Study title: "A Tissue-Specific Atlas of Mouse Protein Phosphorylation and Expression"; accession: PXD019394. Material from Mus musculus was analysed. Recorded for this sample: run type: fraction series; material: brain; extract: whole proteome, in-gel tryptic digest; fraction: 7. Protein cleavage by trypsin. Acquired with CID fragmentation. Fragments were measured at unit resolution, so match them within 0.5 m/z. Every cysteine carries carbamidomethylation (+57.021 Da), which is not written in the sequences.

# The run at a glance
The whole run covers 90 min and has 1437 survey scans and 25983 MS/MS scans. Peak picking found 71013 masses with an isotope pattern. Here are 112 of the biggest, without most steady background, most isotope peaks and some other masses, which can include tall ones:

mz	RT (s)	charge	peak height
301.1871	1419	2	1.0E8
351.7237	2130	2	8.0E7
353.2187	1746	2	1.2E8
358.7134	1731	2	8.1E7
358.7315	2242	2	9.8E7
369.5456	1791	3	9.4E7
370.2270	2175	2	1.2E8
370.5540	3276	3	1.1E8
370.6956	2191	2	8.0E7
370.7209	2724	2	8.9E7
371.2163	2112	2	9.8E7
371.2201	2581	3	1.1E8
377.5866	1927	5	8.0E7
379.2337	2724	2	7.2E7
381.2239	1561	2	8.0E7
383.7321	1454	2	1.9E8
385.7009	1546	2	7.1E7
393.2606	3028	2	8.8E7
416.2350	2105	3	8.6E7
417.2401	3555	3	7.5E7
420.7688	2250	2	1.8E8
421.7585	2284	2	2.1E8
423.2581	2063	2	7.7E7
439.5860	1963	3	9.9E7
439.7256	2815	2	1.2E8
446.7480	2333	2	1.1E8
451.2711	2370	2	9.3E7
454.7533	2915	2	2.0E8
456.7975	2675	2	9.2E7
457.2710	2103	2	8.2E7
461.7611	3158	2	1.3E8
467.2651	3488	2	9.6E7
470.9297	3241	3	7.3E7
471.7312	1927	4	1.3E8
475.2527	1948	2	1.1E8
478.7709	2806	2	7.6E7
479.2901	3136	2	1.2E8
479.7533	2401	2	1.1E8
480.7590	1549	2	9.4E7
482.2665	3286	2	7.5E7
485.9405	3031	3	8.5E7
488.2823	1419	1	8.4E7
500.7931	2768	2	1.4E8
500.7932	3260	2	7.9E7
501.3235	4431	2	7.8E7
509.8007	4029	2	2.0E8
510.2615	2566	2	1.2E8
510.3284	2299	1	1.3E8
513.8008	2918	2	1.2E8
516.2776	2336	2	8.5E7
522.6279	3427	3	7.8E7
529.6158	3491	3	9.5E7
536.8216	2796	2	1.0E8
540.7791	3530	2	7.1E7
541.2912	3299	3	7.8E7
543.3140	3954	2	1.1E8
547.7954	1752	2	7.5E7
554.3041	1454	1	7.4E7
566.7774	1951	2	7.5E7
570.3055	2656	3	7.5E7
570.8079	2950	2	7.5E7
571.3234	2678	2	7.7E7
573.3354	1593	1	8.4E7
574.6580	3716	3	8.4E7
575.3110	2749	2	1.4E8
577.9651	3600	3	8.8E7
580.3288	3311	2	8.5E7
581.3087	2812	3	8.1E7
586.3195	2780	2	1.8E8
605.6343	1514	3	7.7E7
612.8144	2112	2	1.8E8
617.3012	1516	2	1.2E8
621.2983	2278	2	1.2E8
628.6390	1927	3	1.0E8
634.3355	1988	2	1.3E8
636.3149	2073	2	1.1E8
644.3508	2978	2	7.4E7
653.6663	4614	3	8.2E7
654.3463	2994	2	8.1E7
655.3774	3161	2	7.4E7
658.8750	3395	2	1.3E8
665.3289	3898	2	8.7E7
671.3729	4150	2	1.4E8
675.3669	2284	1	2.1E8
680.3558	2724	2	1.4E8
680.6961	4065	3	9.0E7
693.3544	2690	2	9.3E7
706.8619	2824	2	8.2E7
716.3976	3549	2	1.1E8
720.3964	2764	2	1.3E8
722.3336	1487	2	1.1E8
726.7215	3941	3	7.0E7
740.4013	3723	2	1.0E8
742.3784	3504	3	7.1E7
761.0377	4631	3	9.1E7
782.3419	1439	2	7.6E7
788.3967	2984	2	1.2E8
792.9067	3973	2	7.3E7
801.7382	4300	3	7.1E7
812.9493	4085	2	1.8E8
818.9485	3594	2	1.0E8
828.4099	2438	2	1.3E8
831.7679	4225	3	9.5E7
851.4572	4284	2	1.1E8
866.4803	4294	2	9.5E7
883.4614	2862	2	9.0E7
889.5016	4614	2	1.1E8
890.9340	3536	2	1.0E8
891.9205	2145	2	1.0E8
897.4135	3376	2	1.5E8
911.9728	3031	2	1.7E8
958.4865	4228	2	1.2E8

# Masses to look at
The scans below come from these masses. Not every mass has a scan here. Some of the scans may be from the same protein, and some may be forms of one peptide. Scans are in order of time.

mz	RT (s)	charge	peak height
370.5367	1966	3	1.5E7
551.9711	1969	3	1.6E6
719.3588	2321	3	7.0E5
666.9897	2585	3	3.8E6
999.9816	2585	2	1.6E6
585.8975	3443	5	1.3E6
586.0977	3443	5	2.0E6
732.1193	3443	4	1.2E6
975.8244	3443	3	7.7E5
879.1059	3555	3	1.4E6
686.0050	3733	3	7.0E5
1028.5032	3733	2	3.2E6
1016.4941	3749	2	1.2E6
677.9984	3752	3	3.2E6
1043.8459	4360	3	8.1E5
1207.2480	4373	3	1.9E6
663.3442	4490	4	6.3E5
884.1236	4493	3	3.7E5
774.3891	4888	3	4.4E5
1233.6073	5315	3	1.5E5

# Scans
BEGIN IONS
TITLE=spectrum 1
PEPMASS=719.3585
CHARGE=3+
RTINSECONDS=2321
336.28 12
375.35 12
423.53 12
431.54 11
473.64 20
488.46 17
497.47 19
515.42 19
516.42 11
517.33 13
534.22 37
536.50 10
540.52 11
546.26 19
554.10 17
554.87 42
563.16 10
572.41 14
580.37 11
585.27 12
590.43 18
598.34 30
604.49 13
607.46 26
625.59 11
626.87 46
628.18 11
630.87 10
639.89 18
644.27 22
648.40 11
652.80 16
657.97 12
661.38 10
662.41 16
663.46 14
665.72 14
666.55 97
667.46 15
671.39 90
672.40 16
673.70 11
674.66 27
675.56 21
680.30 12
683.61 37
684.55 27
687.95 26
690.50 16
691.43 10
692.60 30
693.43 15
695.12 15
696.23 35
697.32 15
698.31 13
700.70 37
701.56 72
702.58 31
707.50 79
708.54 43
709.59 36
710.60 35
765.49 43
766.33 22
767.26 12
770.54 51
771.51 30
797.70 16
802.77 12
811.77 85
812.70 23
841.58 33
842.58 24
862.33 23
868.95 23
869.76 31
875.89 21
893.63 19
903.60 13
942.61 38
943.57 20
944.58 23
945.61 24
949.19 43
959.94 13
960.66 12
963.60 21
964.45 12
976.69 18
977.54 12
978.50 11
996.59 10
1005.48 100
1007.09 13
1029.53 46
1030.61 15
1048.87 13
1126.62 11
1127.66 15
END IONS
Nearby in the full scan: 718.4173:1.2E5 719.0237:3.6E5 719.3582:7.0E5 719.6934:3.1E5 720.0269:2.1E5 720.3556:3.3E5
Identified fragments: y4 at 534.22 | y5 +H at 671.39 | y6 +V at 770.54 | y7 +A at 841.58 | y8 +T at 942.61 | y9 +S at 1029.53 | y9^2 at 515.42 | y12^2 +PTY at 696.23 | b7 at 765.49 | b9 +PT at 963.60 | b10 +Y at 1126.62 | b11^2 +S at 607.46 | b12^2 +T at 657.97 | b15^2 +AVH at 811.77 | y4-17 at 517.33 | b6-18 at 690.50 | b9-18 at 945.61 | y5 13C at 672.40 | b7 13C at 766.33 | y6 13C at 771.51 | y8 13C at 943.57 | b9 13C at 964.45 | y9 13C at 1030.61
Likeliest peptide: RTYTSVGPTYSTAVHNCLK at M+1 (0.99)
Protein: Dual specificity calcium/calmodulin-dependent 3',5'-cyclic nucleotide phosphodiesterase 1B (Pde1b, Q01065)

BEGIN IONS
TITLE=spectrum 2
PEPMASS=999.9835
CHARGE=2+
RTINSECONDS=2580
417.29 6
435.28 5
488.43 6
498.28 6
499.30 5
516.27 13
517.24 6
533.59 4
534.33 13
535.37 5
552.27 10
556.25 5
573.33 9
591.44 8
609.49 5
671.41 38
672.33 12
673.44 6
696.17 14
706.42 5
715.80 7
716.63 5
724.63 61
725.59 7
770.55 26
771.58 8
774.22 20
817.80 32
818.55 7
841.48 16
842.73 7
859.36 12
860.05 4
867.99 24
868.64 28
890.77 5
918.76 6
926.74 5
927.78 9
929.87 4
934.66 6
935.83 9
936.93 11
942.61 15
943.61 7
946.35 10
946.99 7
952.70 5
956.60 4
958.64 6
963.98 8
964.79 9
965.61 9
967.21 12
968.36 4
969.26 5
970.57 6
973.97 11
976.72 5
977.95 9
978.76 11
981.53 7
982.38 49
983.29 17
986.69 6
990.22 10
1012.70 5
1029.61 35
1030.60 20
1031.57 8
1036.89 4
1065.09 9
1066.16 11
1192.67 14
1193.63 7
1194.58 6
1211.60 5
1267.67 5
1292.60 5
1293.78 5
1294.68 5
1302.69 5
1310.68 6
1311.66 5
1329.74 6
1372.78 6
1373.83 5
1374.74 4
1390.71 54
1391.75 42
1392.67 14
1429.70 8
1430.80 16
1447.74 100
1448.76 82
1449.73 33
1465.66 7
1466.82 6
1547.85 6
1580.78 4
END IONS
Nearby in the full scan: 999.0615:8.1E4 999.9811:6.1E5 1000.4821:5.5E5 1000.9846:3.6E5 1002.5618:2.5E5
Identified fragments: y5 at 671.41 | y6 +V at 770.55 | y7 +A at 841.48 | y8 +T at 942.61 | y9 +S at 1029.61 | y10 +Y at 1192.67 | y12 +PT at 1390.71 | y12^2 at 696.17 | y13 +G at 1447.74 | y13^2 at 724.63 | y14^2 +V at 774.22 | y15^2 +S at 817.80 | y16^2 +T at 867.99 | b5 at 552.27 | b6 +G at 609.49 | b7 +P at 706.42 | b9 +TY at 970.57 | b14 at 1465.66 | y4-18 at 516.27 | y12-18 at 1372.78 | y13-18 at 1429.70 | y13-17 at 1430.80 | b4-18 at 435.28 | b6-18 at 591.44 | b12-18 at 1211.60 | b13-18 at 1310.68 | y4 or b5-18 at 534.33 | y5 13C at 672.33 | y6 13C at 771.58 | y8 13C at 943.61 | y9 13C at 1030.60 | y10 13C at 1193.63 | b13-18 13C at 1311.66 | y12 13C at 1391.75 | y13 13C at 1448.76 | b14 13C at 1466.82
Likeliest peptide: TYTSVGPTYSTAVHNCLK (0.99)
Protein: Dual specificity calcium/calmodulin-dependent 3',5'-cyclic nucleotide phosphodiesterase 1B (Pde1b, Q01065)

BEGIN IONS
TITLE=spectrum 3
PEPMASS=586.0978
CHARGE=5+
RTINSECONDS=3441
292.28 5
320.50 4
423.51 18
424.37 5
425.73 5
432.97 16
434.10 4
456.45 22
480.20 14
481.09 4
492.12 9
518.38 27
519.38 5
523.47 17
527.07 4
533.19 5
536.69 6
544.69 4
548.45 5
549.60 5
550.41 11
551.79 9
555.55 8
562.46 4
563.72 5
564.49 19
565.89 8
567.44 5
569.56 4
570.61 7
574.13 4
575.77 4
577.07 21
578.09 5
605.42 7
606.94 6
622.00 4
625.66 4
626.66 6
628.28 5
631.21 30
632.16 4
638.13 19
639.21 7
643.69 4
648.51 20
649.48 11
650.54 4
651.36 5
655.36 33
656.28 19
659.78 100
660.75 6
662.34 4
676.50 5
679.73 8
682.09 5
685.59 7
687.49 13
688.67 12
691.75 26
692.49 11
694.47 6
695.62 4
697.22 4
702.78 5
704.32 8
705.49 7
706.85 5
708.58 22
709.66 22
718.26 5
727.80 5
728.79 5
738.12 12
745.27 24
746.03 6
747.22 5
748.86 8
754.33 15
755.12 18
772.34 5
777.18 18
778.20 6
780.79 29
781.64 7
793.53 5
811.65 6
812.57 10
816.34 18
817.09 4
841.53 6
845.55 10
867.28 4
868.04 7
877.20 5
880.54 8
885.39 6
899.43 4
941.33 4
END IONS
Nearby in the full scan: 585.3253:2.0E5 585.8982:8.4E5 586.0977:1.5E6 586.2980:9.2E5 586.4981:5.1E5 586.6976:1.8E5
Identified fragments: y4 at 548.45 | y6 +HC at 845.55 | y6^2 at 423.51 | y11^2 at 687.49 | y12^2 +D at 745.27 | y13^2 +A at 780.79 | y14^2 +A at 816.34 | y19^3 at 754.33 | b2 +YK at 292.28 | b12^3 at 480.20 | b13^2 +D at 777.18 | b8^2 or y8^2 at 523.47 | y5 or y18^3 at 708.58
Likeliest peptide: YKNPYHNQIHAADVTQTVHCFLLR at M+1 (0.70) / YKNPYHNQIHAADVTQ(deam)TVHCFLLR (0.10) / YKN(deam)PYHNQIHAADVTQTVHCFLLR (0.05) / YKNPYHN(deam)QIHAADVTQTVHCFLLR (0.05)
Protein: Dual specificity calcium/calmodulin-dependent 3',5'-cyclic nucleotide phosphodiesterase 1B (Pde1b, Q01065)

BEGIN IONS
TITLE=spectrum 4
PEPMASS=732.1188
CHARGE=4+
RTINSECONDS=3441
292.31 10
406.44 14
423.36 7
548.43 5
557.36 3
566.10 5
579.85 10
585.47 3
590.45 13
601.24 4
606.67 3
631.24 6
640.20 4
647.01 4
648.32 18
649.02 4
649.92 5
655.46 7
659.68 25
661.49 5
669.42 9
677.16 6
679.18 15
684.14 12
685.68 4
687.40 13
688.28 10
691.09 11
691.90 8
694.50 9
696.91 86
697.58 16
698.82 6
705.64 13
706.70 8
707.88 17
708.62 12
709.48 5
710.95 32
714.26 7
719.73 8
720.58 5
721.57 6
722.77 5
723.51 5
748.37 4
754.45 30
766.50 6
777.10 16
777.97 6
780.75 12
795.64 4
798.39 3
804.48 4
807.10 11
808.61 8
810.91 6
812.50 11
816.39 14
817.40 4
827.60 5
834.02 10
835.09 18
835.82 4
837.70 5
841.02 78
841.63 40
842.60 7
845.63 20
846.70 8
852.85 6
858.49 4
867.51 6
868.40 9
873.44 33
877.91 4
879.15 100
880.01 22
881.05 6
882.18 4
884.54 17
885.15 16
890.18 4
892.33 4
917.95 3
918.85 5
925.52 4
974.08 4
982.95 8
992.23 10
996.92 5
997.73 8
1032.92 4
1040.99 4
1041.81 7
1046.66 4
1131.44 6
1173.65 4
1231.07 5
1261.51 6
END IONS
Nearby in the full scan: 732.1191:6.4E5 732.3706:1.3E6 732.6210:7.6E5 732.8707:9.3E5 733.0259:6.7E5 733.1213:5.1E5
Identified fragments: y4 at 548.43 | y5 +C at 708.62 | y6 +H at 845.63 | y9 +QTV at 1173.65 | y13^2 at 780.75 | y14^2 +A at 816.39 | y15^2 +H at 884.54 | y15^3 at 590.45 | y19^3 at 754.45 | y21^3 +PY at 841.02 | y22^3 +N at 879.15 | b2 +YK at 292.31 | b3 +N at 406.44 | b11^2 at 684.14 | b13^2 +AD at 777.10 | y14-18^2 at 807.10 | y5 13C at 709.48 | y6 13C at 846.70
Likeliest peptide: YKNPYHNQIHAADVTQTVHCFLLR (0.99)
Protein: Dual specificity calcium/calmodulin-dependent 3',5'-cyclic nucleotide phosphodiesterase 1B (Pde1b, Q01065)

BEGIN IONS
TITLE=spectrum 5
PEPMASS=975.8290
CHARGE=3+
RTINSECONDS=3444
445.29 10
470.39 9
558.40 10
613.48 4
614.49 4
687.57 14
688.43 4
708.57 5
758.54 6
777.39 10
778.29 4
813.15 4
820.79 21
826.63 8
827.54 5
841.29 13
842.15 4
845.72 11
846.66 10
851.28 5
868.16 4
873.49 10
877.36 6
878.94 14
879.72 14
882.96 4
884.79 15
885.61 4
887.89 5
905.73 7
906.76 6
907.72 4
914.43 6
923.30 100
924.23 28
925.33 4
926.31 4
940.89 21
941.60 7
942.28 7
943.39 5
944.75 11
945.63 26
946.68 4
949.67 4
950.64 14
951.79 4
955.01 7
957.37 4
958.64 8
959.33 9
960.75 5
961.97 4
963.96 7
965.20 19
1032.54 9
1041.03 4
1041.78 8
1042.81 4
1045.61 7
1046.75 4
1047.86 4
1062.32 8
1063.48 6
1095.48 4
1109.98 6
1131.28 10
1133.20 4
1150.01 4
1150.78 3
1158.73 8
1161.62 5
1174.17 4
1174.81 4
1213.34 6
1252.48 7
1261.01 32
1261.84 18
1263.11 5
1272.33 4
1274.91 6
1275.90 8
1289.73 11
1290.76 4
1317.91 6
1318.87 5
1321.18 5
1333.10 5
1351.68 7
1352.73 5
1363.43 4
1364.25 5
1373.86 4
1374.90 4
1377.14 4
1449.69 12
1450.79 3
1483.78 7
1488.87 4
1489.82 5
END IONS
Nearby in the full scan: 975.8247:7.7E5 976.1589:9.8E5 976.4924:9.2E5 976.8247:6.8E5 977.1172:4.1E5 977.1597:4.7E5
Identified fragments: y7 at 944.75 | y11 at 1373.86 | y11^2 at 687.57 | y12 +D at 1488.87 | y15^2 +HAA at 884.79 | y18^2 +NQI at 1062.32 | y21^2 +PYH at 1261.01 | y22^3 +N at 878.94 | b9 at 1158.73 | b14^2 at 826.63 | b18^2 at 1041.03 | b21^2 +HCF at 1263.11 | b16^2 or y16^2 at 940.89 | y11 13C at 1374.90 | y12 13C at 1489.82
Likeliest peptide: YKNPYHNQIHAADVTQTVHCFLLR (0.99)
Protein: Dual specificity calcium/calmodulin-dependent 3',5'-cyclic nucleotide phosphodiesterase 1B (Pde1b, Q01065)

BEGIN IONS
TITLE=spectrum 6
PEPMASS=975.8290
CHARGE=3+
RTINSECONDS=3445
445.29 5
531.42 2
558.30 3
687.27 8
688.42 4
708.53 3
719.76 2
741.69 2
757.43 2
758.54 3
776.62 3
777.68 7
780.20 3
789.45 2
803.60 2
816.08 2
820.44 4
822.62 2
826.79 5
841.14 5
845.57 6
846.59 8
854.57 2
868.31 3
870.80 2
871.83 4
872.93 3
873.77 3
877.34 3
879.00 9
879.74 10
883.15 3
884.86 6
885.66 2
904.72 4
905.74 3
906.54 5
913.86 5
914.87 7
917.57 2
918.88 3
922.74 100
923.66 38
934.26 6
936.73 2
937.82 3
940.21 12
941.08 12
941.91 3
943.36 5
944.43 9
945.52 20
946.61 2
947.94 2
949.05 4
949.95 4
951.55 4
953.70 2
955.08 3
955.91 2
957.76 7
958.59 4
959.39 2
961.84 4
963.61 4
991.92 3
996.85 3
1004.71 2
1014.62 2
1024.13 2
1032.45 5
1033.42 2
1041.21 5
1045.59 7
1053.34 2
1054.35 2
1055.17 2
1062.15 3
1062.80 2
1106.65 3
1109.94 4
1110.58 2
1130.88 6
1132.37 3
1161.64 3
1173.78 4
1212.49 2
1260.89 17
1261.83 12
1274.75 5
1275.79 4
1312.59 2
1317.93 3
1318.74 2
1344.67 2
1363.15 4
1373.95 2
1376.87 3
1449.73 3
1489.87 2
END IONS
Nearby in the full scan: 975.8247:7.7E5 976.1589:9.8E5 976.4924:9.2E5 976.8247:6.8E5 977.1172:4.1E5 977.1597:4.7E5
The same precursor as scan 5 and at about the same time. Recurring here: that scan's y7, y11^2, y18^2, y21^2 and y22^3.
Identified fragments: y6 at 845.57 | y7 +V at 944.43 | y9 +QT at 1173.78 | y10 +T at 1274.75 | y11^2 +V at 687.27 | y18^2 at 1062.15 | y21^2 +PYH at 1260.89 | y22^3 +N at 879.00 | b7 at 917.57 | y4-17 at 531.42 | y16^2 or b16^2 at 941.08 | y10 13C at 1275.79
Likeliest peptide: YKNPYHNQIHAADVTQTVHCFLLR (0.99)
Protein: Dual specificity calcium/calmodulin-dependent 3',5'-cyclic nucleotide phosphodiesterase 1B (Pde1b, Q01065)

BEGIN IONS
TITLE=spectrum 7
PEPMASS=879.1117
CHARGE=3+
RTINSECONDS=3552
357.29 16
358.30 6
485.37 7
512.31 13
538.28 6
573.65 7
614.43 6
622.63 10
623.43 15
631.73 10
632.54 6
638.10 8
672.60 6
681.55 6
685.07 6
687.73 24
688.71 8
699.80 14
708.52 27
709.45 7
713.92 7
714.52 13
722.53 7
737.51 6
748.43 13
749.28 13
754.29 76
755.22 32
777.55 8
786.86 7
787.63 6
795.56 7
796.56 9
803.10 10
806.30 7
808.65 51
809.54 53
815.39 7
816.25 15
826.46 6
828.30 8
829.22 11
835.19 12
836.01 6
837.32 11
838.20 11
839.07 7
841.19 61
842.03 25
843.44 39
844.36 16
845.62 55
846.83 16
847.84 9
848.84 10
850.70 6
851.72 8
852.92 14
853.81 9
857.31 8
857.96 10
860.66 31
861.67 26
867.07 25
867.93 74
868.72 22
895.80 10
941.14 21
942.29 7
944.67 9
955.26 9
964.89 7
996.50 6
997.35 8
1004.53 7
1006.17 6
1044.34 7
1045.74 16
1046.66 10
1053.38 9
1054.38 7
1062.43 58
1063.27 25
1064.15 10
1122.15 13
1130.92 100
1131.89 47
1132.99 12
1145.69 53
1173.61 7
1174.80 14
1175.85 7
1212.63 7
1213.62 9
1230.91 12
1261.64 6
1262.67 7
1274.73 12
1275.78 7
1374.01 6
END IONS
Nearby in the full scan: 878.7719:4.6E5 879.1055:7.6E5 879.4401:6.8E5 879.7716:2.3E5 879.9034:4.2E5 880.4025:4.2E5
Relative to scan 4, the neutral mass is about 290.13 Da lighter. Shared peaks include that scan's y5, y6, y9, y14^2 and y21^3.
Identified fragments: y5 at 708.52 | y6 +H at 845.62 | y7 +V at 944.67 | y8 +T at 1045.74 | y9 +Q at 1173.61 | y10 +T at 1274.73 | y11 +V at 1374.01 | y11^2 at 687.73 | y14^2 +AAD at 816.25 | y16^2 +IH at 941.14 | y18^2 +N(deam)Q at 1062.43 | y19^2 +H at 1130.92 | y21^3 +PY at 841.19 | b4 at 512.31 | b11 at 1262.67 | b12^2 +V at 681.55 | b20^2 at 1174.80 | b3-18 at 357.29 | b6-18 at 737.51 | y5 13C at 709.45 | y8 13C at 1046.66 | y10 13C at 1275.78
Likeliest peptide: NPYHN(deam)QIHAADVTQTVHCFLLR (0.50) / NPYHNQIHAADVTQTVHCFLLR at M+1 (0.15) / NPYHNQIHAADVTQ(deam)TVHCFLLR (0.10) / NPYHNQ(deam)IHAADVTQTVHCFLLR (0.10)
Protein: Dual specificity calcium/calmodulin-dependent 3',5'-cyclic nucleotide phosphodiesterase 1B (Pde1b, Q01065)

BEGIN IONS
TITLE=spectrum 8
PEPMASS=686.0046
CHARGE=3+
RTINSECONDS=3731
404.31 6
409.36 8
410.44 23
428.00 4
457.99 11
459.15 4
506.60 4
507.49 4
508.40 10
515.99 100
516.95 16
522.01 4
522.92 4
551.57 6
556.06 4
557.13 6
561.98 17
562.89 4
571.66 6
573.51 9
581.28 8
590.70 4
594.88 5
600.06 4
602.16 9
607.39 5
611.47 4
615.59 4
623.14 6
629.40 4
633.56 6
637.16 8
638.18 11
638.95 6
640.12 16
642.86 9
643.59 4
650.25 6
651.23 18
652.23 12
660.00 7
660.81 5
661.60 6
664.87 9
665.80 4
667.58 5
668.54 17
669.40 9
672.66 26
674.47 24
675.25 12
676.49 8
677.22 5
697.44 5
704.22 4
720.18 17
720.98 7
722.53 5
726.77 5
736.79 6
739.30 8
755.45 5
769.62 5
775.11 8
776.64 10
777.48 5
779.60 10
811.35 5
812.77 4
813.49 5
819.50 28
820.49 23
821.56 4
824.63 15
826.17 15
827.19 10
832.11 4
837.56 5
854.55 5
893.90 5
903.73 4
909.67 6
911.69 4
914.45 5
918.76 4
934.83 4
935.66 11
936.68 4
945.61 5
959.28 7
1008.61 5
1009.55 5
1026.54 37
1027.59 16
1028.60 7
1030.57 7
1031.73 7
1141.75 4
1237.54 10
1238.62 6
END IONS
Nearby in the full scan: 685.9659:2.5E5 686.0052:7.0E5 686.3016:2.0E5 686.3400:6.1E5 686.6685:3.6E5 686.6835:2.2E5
Identified fragments: y3 +SFR at 409.36 | y4 +V at 508.40 | y5 +V at 607.39 | y6 +D at 722.53 | y7 +P at 819.50 | y7^2 at 410.44 | y9 +PN at 1030.57 | y9^2 at 515.99 | y10^2 +D at 573.51 | y11^2 +G at 602.16 | y12^2 +V at 651.23 | b7 at 755.45 | b8 +V at 854.55 | b10 +GD at 1026.54 | b12 +PN at 1237.54 | b15^2 +PDV at 775.11 | b16^2 +V at 824.63 | b10 13C at 1027.59 | b12 13C at 1238.62
Likeliest peptide: QPSLDVDVGDPNPDVVSFR (0.99)
Protein: Dual specificity calcium/calmodulin-dependent 3',5'-cyclic nucleotide phosphodiesterase 1B (Pde1b, Q01065)

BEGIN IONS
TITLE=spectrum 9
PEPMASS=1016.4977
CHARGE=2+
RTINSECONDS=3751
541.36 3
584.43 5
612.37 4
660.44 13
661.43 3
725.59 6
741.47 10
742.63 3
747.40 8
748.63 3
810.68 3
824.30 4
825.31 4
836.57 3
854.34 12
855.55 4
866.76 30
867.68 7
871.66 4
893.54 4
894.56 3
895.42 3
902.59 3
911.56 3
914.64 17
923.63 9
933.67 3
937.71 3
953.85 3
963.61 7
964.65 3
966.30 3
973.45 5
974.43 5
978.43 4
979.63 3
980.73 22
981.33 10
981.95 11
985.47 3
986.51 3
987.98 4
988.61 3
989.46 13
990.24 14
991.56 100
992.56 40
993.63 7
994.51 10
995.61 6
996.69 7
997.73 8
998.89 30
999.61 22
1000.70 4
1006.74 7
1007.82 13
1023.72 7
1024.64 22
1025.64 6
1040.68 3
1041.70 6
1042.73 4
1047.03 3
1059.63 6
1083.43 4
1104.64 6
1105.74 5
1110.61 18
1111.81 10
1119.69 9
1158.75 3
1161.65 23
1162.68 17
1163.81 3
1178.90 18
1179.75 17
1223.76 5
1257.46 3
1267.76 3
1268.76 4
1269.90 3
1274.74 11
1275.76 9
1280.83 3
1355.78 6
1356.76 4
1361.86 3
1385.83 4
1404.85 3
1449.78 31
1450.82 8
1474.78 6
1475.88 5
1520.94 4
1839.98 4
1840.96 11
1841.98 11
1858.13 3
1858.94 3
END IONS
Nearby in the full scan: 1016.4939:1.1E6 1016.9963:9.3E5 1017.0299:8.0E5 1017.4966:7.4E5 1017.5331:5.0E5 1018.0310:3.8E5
Identified fragments: y5 at 660.44 | y6 +S at 747.40 | y8 +PF at 991.56 | y9 +L at 1104.64 | y10 +G at 1161.65 | y11 +L at 1274.74 | y13 +AE at 1474.78 | y15^2 +KE at 866.76 | b8 at 871.66 | b10 +GL at 1041.70 | b17 at 1858.13 | y8-18 at 973.45 | y8-17 at 974.43 | y12-18 at 1385.83 | b5-17 at 541.36 | b6-17 at 612.37 | b7-17 at 741.47 | b8-17 at 854.34 | b9-17 at 911.56 | b10-18 at 1023.72 | b10-17 at 1024.64 | b12-18 at 1267.76 | b12-17 at 1268.76 | b13-17 at 1355.78 | b17-18 at 1839.98 | b17-17 at 1840.96 | a11 at 1110.61 | precursor-18^2 at 1007.82 | y5 13C at 661.43 | b7-17 13C at 742.63 | y8 13C at 992.56 | b10-17 13C at 1025.64 | b10 13C at 1042.73 | y9 13C at 1105.74 | y10 13C at 1162.68 | b12-17 13C at 1269.90 | y11 13C at 1275.76 | b13-17 13C at 1356.76 | y13 13C at 1475.88 | b17-17 13C at 1841.98 | b17 13C at 1858.94
Likeliest peptide: QGDKEAELGLPFSPLCDR (0.99)
Protein: Dual specificity calcium/calmodulin-dependent 3',5'-cyclic nucleotide phosphodiesterase 1B (Pde1b, Q01065) (or a close relative)

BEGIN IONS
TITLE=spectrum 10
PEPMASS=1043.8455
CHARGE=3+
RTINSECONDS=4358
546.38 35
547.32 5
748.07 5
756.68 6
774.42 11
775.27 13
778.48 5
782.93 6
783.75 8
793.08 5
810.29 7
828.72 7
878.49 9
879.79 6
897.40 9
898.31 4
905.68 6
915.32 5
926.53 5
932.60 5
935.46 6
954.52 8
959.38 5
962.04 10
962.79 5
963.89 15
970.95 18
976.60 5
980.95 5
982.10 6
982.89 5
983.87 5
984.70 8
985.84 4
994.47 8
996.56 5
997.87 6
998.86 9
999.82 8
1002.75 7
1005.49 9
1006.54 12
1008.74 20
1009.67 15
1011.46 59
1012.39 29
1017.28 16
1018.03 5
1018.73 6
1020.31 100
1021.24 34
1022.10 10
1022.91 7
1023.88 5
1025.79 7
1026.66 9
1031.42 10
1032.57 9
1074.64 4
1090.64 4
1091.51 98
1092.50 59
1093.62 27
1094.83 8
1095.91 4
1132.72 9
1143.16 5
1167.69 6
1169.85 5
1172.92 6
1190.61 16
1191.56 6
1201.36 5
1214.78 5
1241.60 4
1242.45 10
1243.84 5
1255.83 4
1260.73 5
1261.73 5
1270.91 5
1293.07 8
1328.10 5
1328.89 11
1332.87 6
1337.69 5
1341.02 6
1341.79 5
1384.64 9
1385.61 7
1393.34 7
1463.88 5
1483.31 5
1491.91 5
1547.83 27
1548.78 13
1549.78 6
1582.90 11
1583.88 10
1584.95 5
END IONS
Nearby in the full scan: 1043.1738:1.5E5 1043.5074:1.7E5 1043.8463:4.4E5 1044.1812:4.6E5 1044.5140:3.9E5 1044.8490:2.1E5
Identified fragments: y8 at 897.40 | y10 +PP at 1091.51 | y10^2 at 546.38 | y11 +V at 1190.61 | y12 +F at 1337.69 | y14 +PL at 1547.83 | y14^2 at 774.42 | y25^2 at 1243.84 | b17 at 1582.90 | b20^2 +PLF at 970.95 | b21^2 +V at 1020.31 | b21-18^2 at 1011.46 | y8 13C at 898.31 | y10 13C at 1092.50 | y11 13C at 1191.56 | y14 13C at 1548.78 | b17 13C at 1583.88
Likeliest peptide: ARDETAALLNSAGLGAAPLFVPPADCSSSDR (0.90)
Protein: Immunity-related GTPase family Q protein (Irgq, Q8VIM9)

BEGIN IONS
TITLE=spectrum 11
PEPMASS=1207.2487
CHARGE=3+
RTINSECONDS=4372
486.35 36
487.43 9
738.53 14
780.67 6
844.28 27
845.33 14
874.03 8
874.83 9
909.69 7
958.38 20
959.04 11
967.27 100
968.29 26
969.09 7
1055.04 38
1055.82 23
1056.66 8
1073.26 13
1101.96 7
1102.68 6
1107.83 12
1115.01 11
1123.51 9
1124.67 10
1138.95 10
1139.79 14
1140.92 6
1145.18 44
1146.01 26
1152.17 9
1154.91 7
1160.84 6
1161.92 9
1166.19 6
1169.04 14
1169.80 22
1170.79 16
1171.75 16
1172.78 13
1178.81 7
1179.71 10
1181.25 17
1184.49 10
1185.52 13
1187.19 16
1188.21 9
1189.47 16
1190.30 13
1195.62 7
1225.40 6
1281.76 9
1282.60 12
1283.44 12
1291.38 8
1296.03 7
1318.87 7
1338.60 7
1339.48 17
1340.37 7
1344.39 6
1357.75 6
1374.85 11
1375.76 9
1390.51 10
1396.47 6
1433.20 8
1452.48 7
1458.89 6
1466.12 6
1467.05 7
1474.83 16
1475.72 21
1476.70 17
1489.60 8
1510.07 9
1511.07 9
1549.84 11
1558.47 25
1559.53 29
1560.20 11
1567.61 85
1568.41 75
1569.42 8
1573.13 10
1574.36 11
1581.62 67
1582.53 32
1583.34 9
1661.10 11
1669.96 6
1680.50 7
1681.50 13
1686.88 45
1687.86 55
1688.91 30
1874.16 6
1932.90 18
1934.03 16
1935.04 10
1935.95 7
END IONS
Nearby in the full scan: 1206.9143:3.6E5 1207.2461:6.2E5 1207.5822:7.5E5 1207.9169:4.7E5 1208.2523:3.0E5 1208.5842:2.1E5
Identified fragments: y4 at 486.35 | y13 at 1476.70 | y15 +PN at 1687.86 | y19^2 at 1073.26 | y21^3 +GH at 780.67 | y26^2 at 1489.60 | y28^2 +PS at 1581.62 | y28^3 at 1055.04 | y30^2 +GT at 1661.10 | y30^3 at 1107.83 | y31^3 +I at 1145.18 | b12 at 1281.76 | b13 +G at 1338.60 | b14 +H at 1475.72 | b14^2 at 738.53 | b17^2 +VGW at 909.69 | b18 +D at 1932.90 | b18^2 at 967.27 | b21^2 +PNT at 1123.51 | b24^2 +GFD at 1282.60 | b25^2 +L at 1339.48 | b28^2 +N(deam)NL at 1510.07 | b29^2 +D at 1567.61 | y12-18 at 1357.75 | y15-18 at 1669.96 | y4 13C at 487.43 | y15 13C at 1688.91 | b18 13C at 1934.03
Likeliest peptide: ADIGTPSNFQHIGHVGWDPNTGFDLN(deam)NLDPELK (0.30) / ADIGTPSNFQHIGHVGWDPNTGFDLNN(deam)LDPELK (0.20) / ADIGTPSN(deam)FQHIGHVGWDPNTGFDLNNLDPELK (0.15) / ADIGTPSNFQHIGHVGWDPN(deam)TGFDLNNLDPELK (0.15) / another sequence or form (0.20)
Protein: Actin nucleation-promoting factor WASL (Wasl, Q91YD9), if the peptide is right

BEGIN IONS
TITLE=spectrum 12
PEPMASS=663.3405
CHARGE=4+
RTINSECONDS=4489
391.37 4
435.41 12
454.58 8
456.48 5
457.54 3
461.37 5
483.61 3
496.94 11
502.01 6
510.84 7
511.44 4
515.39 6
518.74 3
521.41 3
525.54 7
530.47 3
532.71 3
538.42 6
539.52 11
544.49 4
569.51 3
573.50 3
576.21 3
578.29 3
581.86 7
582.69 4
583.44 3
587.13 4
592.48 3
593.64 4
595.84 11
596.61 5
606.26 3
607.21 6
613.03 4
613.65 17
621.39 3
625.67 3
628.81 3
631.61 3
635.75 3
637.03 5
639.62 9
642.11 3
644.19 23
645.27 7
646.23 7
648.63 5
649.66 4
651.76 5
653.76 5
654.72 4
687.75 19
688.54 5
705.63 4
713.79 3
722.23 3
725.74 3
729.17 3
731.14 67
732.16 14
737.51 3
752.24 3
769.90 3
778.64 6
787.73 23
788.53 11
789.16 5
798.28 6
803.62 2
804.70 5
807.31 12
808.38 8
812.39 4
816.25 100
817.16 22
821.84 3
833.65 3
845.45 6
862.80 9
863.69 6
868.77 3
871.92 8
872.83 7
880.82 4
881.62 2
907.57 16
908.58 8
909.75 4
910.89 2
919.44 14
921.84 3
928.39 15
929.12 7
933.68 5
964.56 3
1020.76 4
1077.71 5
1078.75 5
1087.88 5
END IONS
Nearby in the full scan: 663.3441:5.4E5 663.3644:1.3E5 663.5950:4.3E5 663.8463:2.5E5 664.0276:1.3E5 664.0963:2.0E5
Identified fragments: y5 at 606.26 | y12^2 at 687.75 | y13^2 +S at 731.14 | y14^2 +L at 787.73 | y15^2 +G at 816.25 | b8 at 907.57 | b10^2 +IG at 539.52 | b11^2 +L at 595.84 | b12^2 +S at 639.62 | b8 13C at 908.58
Likeliest peptide: LEHLVLSDIGLSSIHFPDAEIGCK (0.90)
Protein: Tubulin-specific chaperone E (Tbce, Q8CIV8)

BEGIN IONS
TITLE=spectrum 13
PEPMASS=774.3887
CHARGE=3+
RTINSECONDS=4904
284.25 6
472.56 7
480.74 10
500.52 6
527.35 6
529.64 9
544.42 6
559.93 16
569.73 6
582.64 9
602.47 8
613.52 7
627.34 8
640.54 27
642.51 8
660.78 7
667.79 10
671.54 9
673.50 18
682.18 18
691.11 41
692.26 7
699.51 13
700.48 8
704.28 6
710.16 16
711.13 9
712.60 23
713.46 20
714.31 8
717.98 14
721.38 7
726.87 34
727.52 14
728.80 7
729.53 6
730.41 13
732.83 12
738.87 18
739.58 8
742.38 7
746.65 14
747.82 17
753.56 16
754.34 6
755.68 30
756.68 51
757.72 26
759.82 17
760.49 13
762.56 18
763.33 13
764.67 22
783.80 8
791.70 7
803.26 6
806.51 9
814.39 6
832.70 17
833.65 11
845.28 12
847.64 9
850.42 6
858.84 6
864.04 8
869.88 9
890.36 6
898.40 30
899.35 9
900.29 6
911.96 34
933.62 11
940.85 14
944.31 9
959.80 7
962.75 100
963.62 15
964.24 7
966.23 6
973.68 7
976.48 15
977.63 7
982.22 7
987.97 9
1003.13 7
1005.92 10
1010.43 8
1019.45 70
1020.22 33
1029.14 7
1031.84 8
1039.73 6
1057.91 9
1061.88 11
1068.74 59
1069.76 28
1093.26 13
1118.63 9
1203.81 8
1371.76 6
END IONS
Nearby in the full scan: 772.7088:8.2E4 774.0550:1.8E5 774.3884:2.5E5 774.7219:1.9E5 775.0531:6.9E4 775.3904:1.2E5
Identified fragments: y11^2 at 691.11 | y12^2 +A at 726.87 | y15^2 +MVL at 898.40 | y16^2 +E at 962.75 | y16^3 at 642.51 | y17^2 +I at 1019.45 | y18^2 +V at 1068.74 | b3 +ALV at 284.25 | b7 at 756.68 | b7 13C at 757.72
Likeliest peptide: ALVIEMVLATDMSCHFQQ(deam)VK (0.45) / ALVIEMVLATDMSCHFQ(deam)QVK (0.25) / ALVIEMVLATDMSCHFQQVK at M+1 (0.20)
Protein: Dual specificity calcium/calmodulin-dependent 3',5'-cyclic nucleotide phosphodiesterase 1B (Pde1b, Q01065)

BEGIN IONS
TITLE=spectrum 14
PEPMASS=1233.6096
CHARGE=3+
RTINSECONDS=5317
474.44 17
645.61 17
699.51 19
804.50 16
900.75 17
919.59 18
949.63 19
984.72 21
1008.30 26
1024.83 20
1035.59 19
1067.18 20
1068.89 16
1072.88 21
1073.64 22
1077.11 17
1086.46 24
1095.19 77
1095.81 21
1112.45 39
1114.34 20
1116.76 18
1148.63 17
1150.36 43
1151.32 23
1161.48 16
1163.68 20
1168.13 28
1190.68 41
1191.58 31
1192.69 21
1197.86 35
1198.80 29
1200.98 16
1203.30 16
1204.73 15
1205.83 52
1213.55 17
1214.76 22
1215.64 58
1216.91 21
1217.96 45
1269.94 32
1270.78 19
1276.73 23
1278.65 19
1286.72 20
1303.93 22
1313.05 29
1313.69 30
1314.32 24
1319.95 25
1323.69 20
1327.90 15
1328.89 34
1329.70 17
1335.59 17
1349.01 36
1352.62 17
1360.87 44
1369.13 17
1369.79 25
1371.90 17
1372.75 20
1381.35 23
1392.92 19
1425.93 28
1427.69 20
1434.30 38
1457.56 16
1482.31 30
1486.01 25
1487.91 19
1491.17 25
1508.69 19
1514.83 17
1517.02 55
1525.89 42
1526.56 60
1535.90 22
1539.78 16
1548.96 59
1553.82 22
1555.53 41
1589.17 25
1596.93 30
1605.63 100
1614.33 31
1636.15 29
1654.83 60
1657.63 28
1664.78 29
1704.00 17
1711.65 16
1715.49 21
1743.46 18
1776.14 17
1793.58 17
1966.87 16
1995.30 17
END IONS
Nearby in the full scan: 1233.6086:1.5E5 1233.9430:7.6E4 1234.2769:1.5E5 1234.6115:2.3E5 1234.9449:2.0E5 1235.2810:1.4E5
Identified fragments: y9 at 1035.59 | y10 +Q at 1163.68 | y11 +L at 1276.73 | y19^2 at 1112.45 | y20^2 +W at 1205.83 | y21^2 +E at 1269.94 | y22^2 +S at 1313.69 | y24^2 +QI at 1434.30 | y25^2 +N at 1491.17 | y26^2 +D at 1548.96 | y27^2 +N at 1605.63 | b9 at 1073.64 | b27^2 at 1589.17 | b20-18^2 at 1203.30 | b22-18^2 at 1323.69 | b25-18^2 at 1487.91
Likeliest peptide: YLIVNDNQISEWSFIN(deam)ELDKLQSLQALSCTR (0.80) / YLIVNDNQISEWSFINELDKLQ(deam)SLQALSCTR (0.05)
Protein: Tubulin-specific chaperone E (Tbce, Q8CIV8)

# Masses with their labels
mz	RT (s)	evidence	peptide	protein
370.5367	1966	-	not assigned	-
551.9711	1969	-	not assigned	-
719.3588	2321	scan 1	RTYTSVGPTYSTAVHNCLK at M+1	Pde1b
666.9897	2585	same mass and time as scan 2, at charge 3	TYTSVGPTYSTAVHNCLK	Pde1b
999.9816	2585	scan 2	TYTSVGPTYSTAVHNCLK	Pde1b
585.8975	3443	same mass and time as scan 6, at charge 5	YKNPYHNQIHAADVTQTVHCFLLR	Pde1b
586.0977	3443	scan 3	YKNPYHNQIHAADVTQTVHCFLLR at M+1 (uncertain)	Pde1b
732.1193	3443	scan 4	YKNPYHNQIHAADVTQTVHCFLLR	Pde1b
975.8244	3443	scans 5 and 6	YKNPYHNQIHAADVTQTVHCFLLR	Pde1b
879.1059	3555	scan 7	NPYHN(deam)QIHAADVTQTVHCFLLR (uncertain)	Pde1b
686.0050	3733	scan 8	QPSLDVDVGDPNPDVVSFR	Pde1b
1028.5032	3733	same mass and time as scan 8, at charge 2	QPSLDVDVGDPNPDVVSFR	Pde1b
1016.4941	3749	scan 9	QGDKEAELGLPFSPLCDR	Pde1b (or a close relative)
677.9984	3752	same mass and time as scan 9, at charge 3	QGDKEAELGLPFSPLCDR	Pde1b (or a close relative)
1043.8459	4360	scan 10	ARDETAALLNSAGLGAAPLFVPPADCSSSDR	Irgq
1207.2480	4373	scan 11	ADIGTPSNFQHIGHVGWDPNTGFDLN(deam)NLDPELK (only a guess)	Wasl, if the peptide is right
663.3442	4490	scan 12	LEHLVLSDIGLSSIHFPDAEIGCK	Tbce
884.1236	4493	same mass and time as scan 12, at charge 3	LEHLVLSDIGLSSIHFPDAEIGCK	Tbce
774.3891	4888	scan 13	ALVIEMVLATDMSCHFQQ(deam)VK (uncertain)	Pde1b
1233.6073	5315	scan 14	YLIVNDNQISEWSFIN(deam)ELDKLQSLQALSCTR (site uncertain)	Tbce

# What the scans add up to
- Scans 1, 2, 3, 4, 5, 6, 7, 8, 9 and 13: 7 peptides of Dual specificity calcium/calmodulin-dependent 3',5'-cyclic nucleotide phosphodiesterase 1B (Pde1b, Q01065). These scans cover residues 140-158, 217-240, 324-343, 394-411 and 463-481 of its 535 residues. 1 of the peptides could also come from a close relative.
- Scans 12 and 14: 2 peptides of Tubulin-specific chaperone E (Tbce, Q8CIV8). These scans cover residues 280-303 and 312-342 of its 524 residues.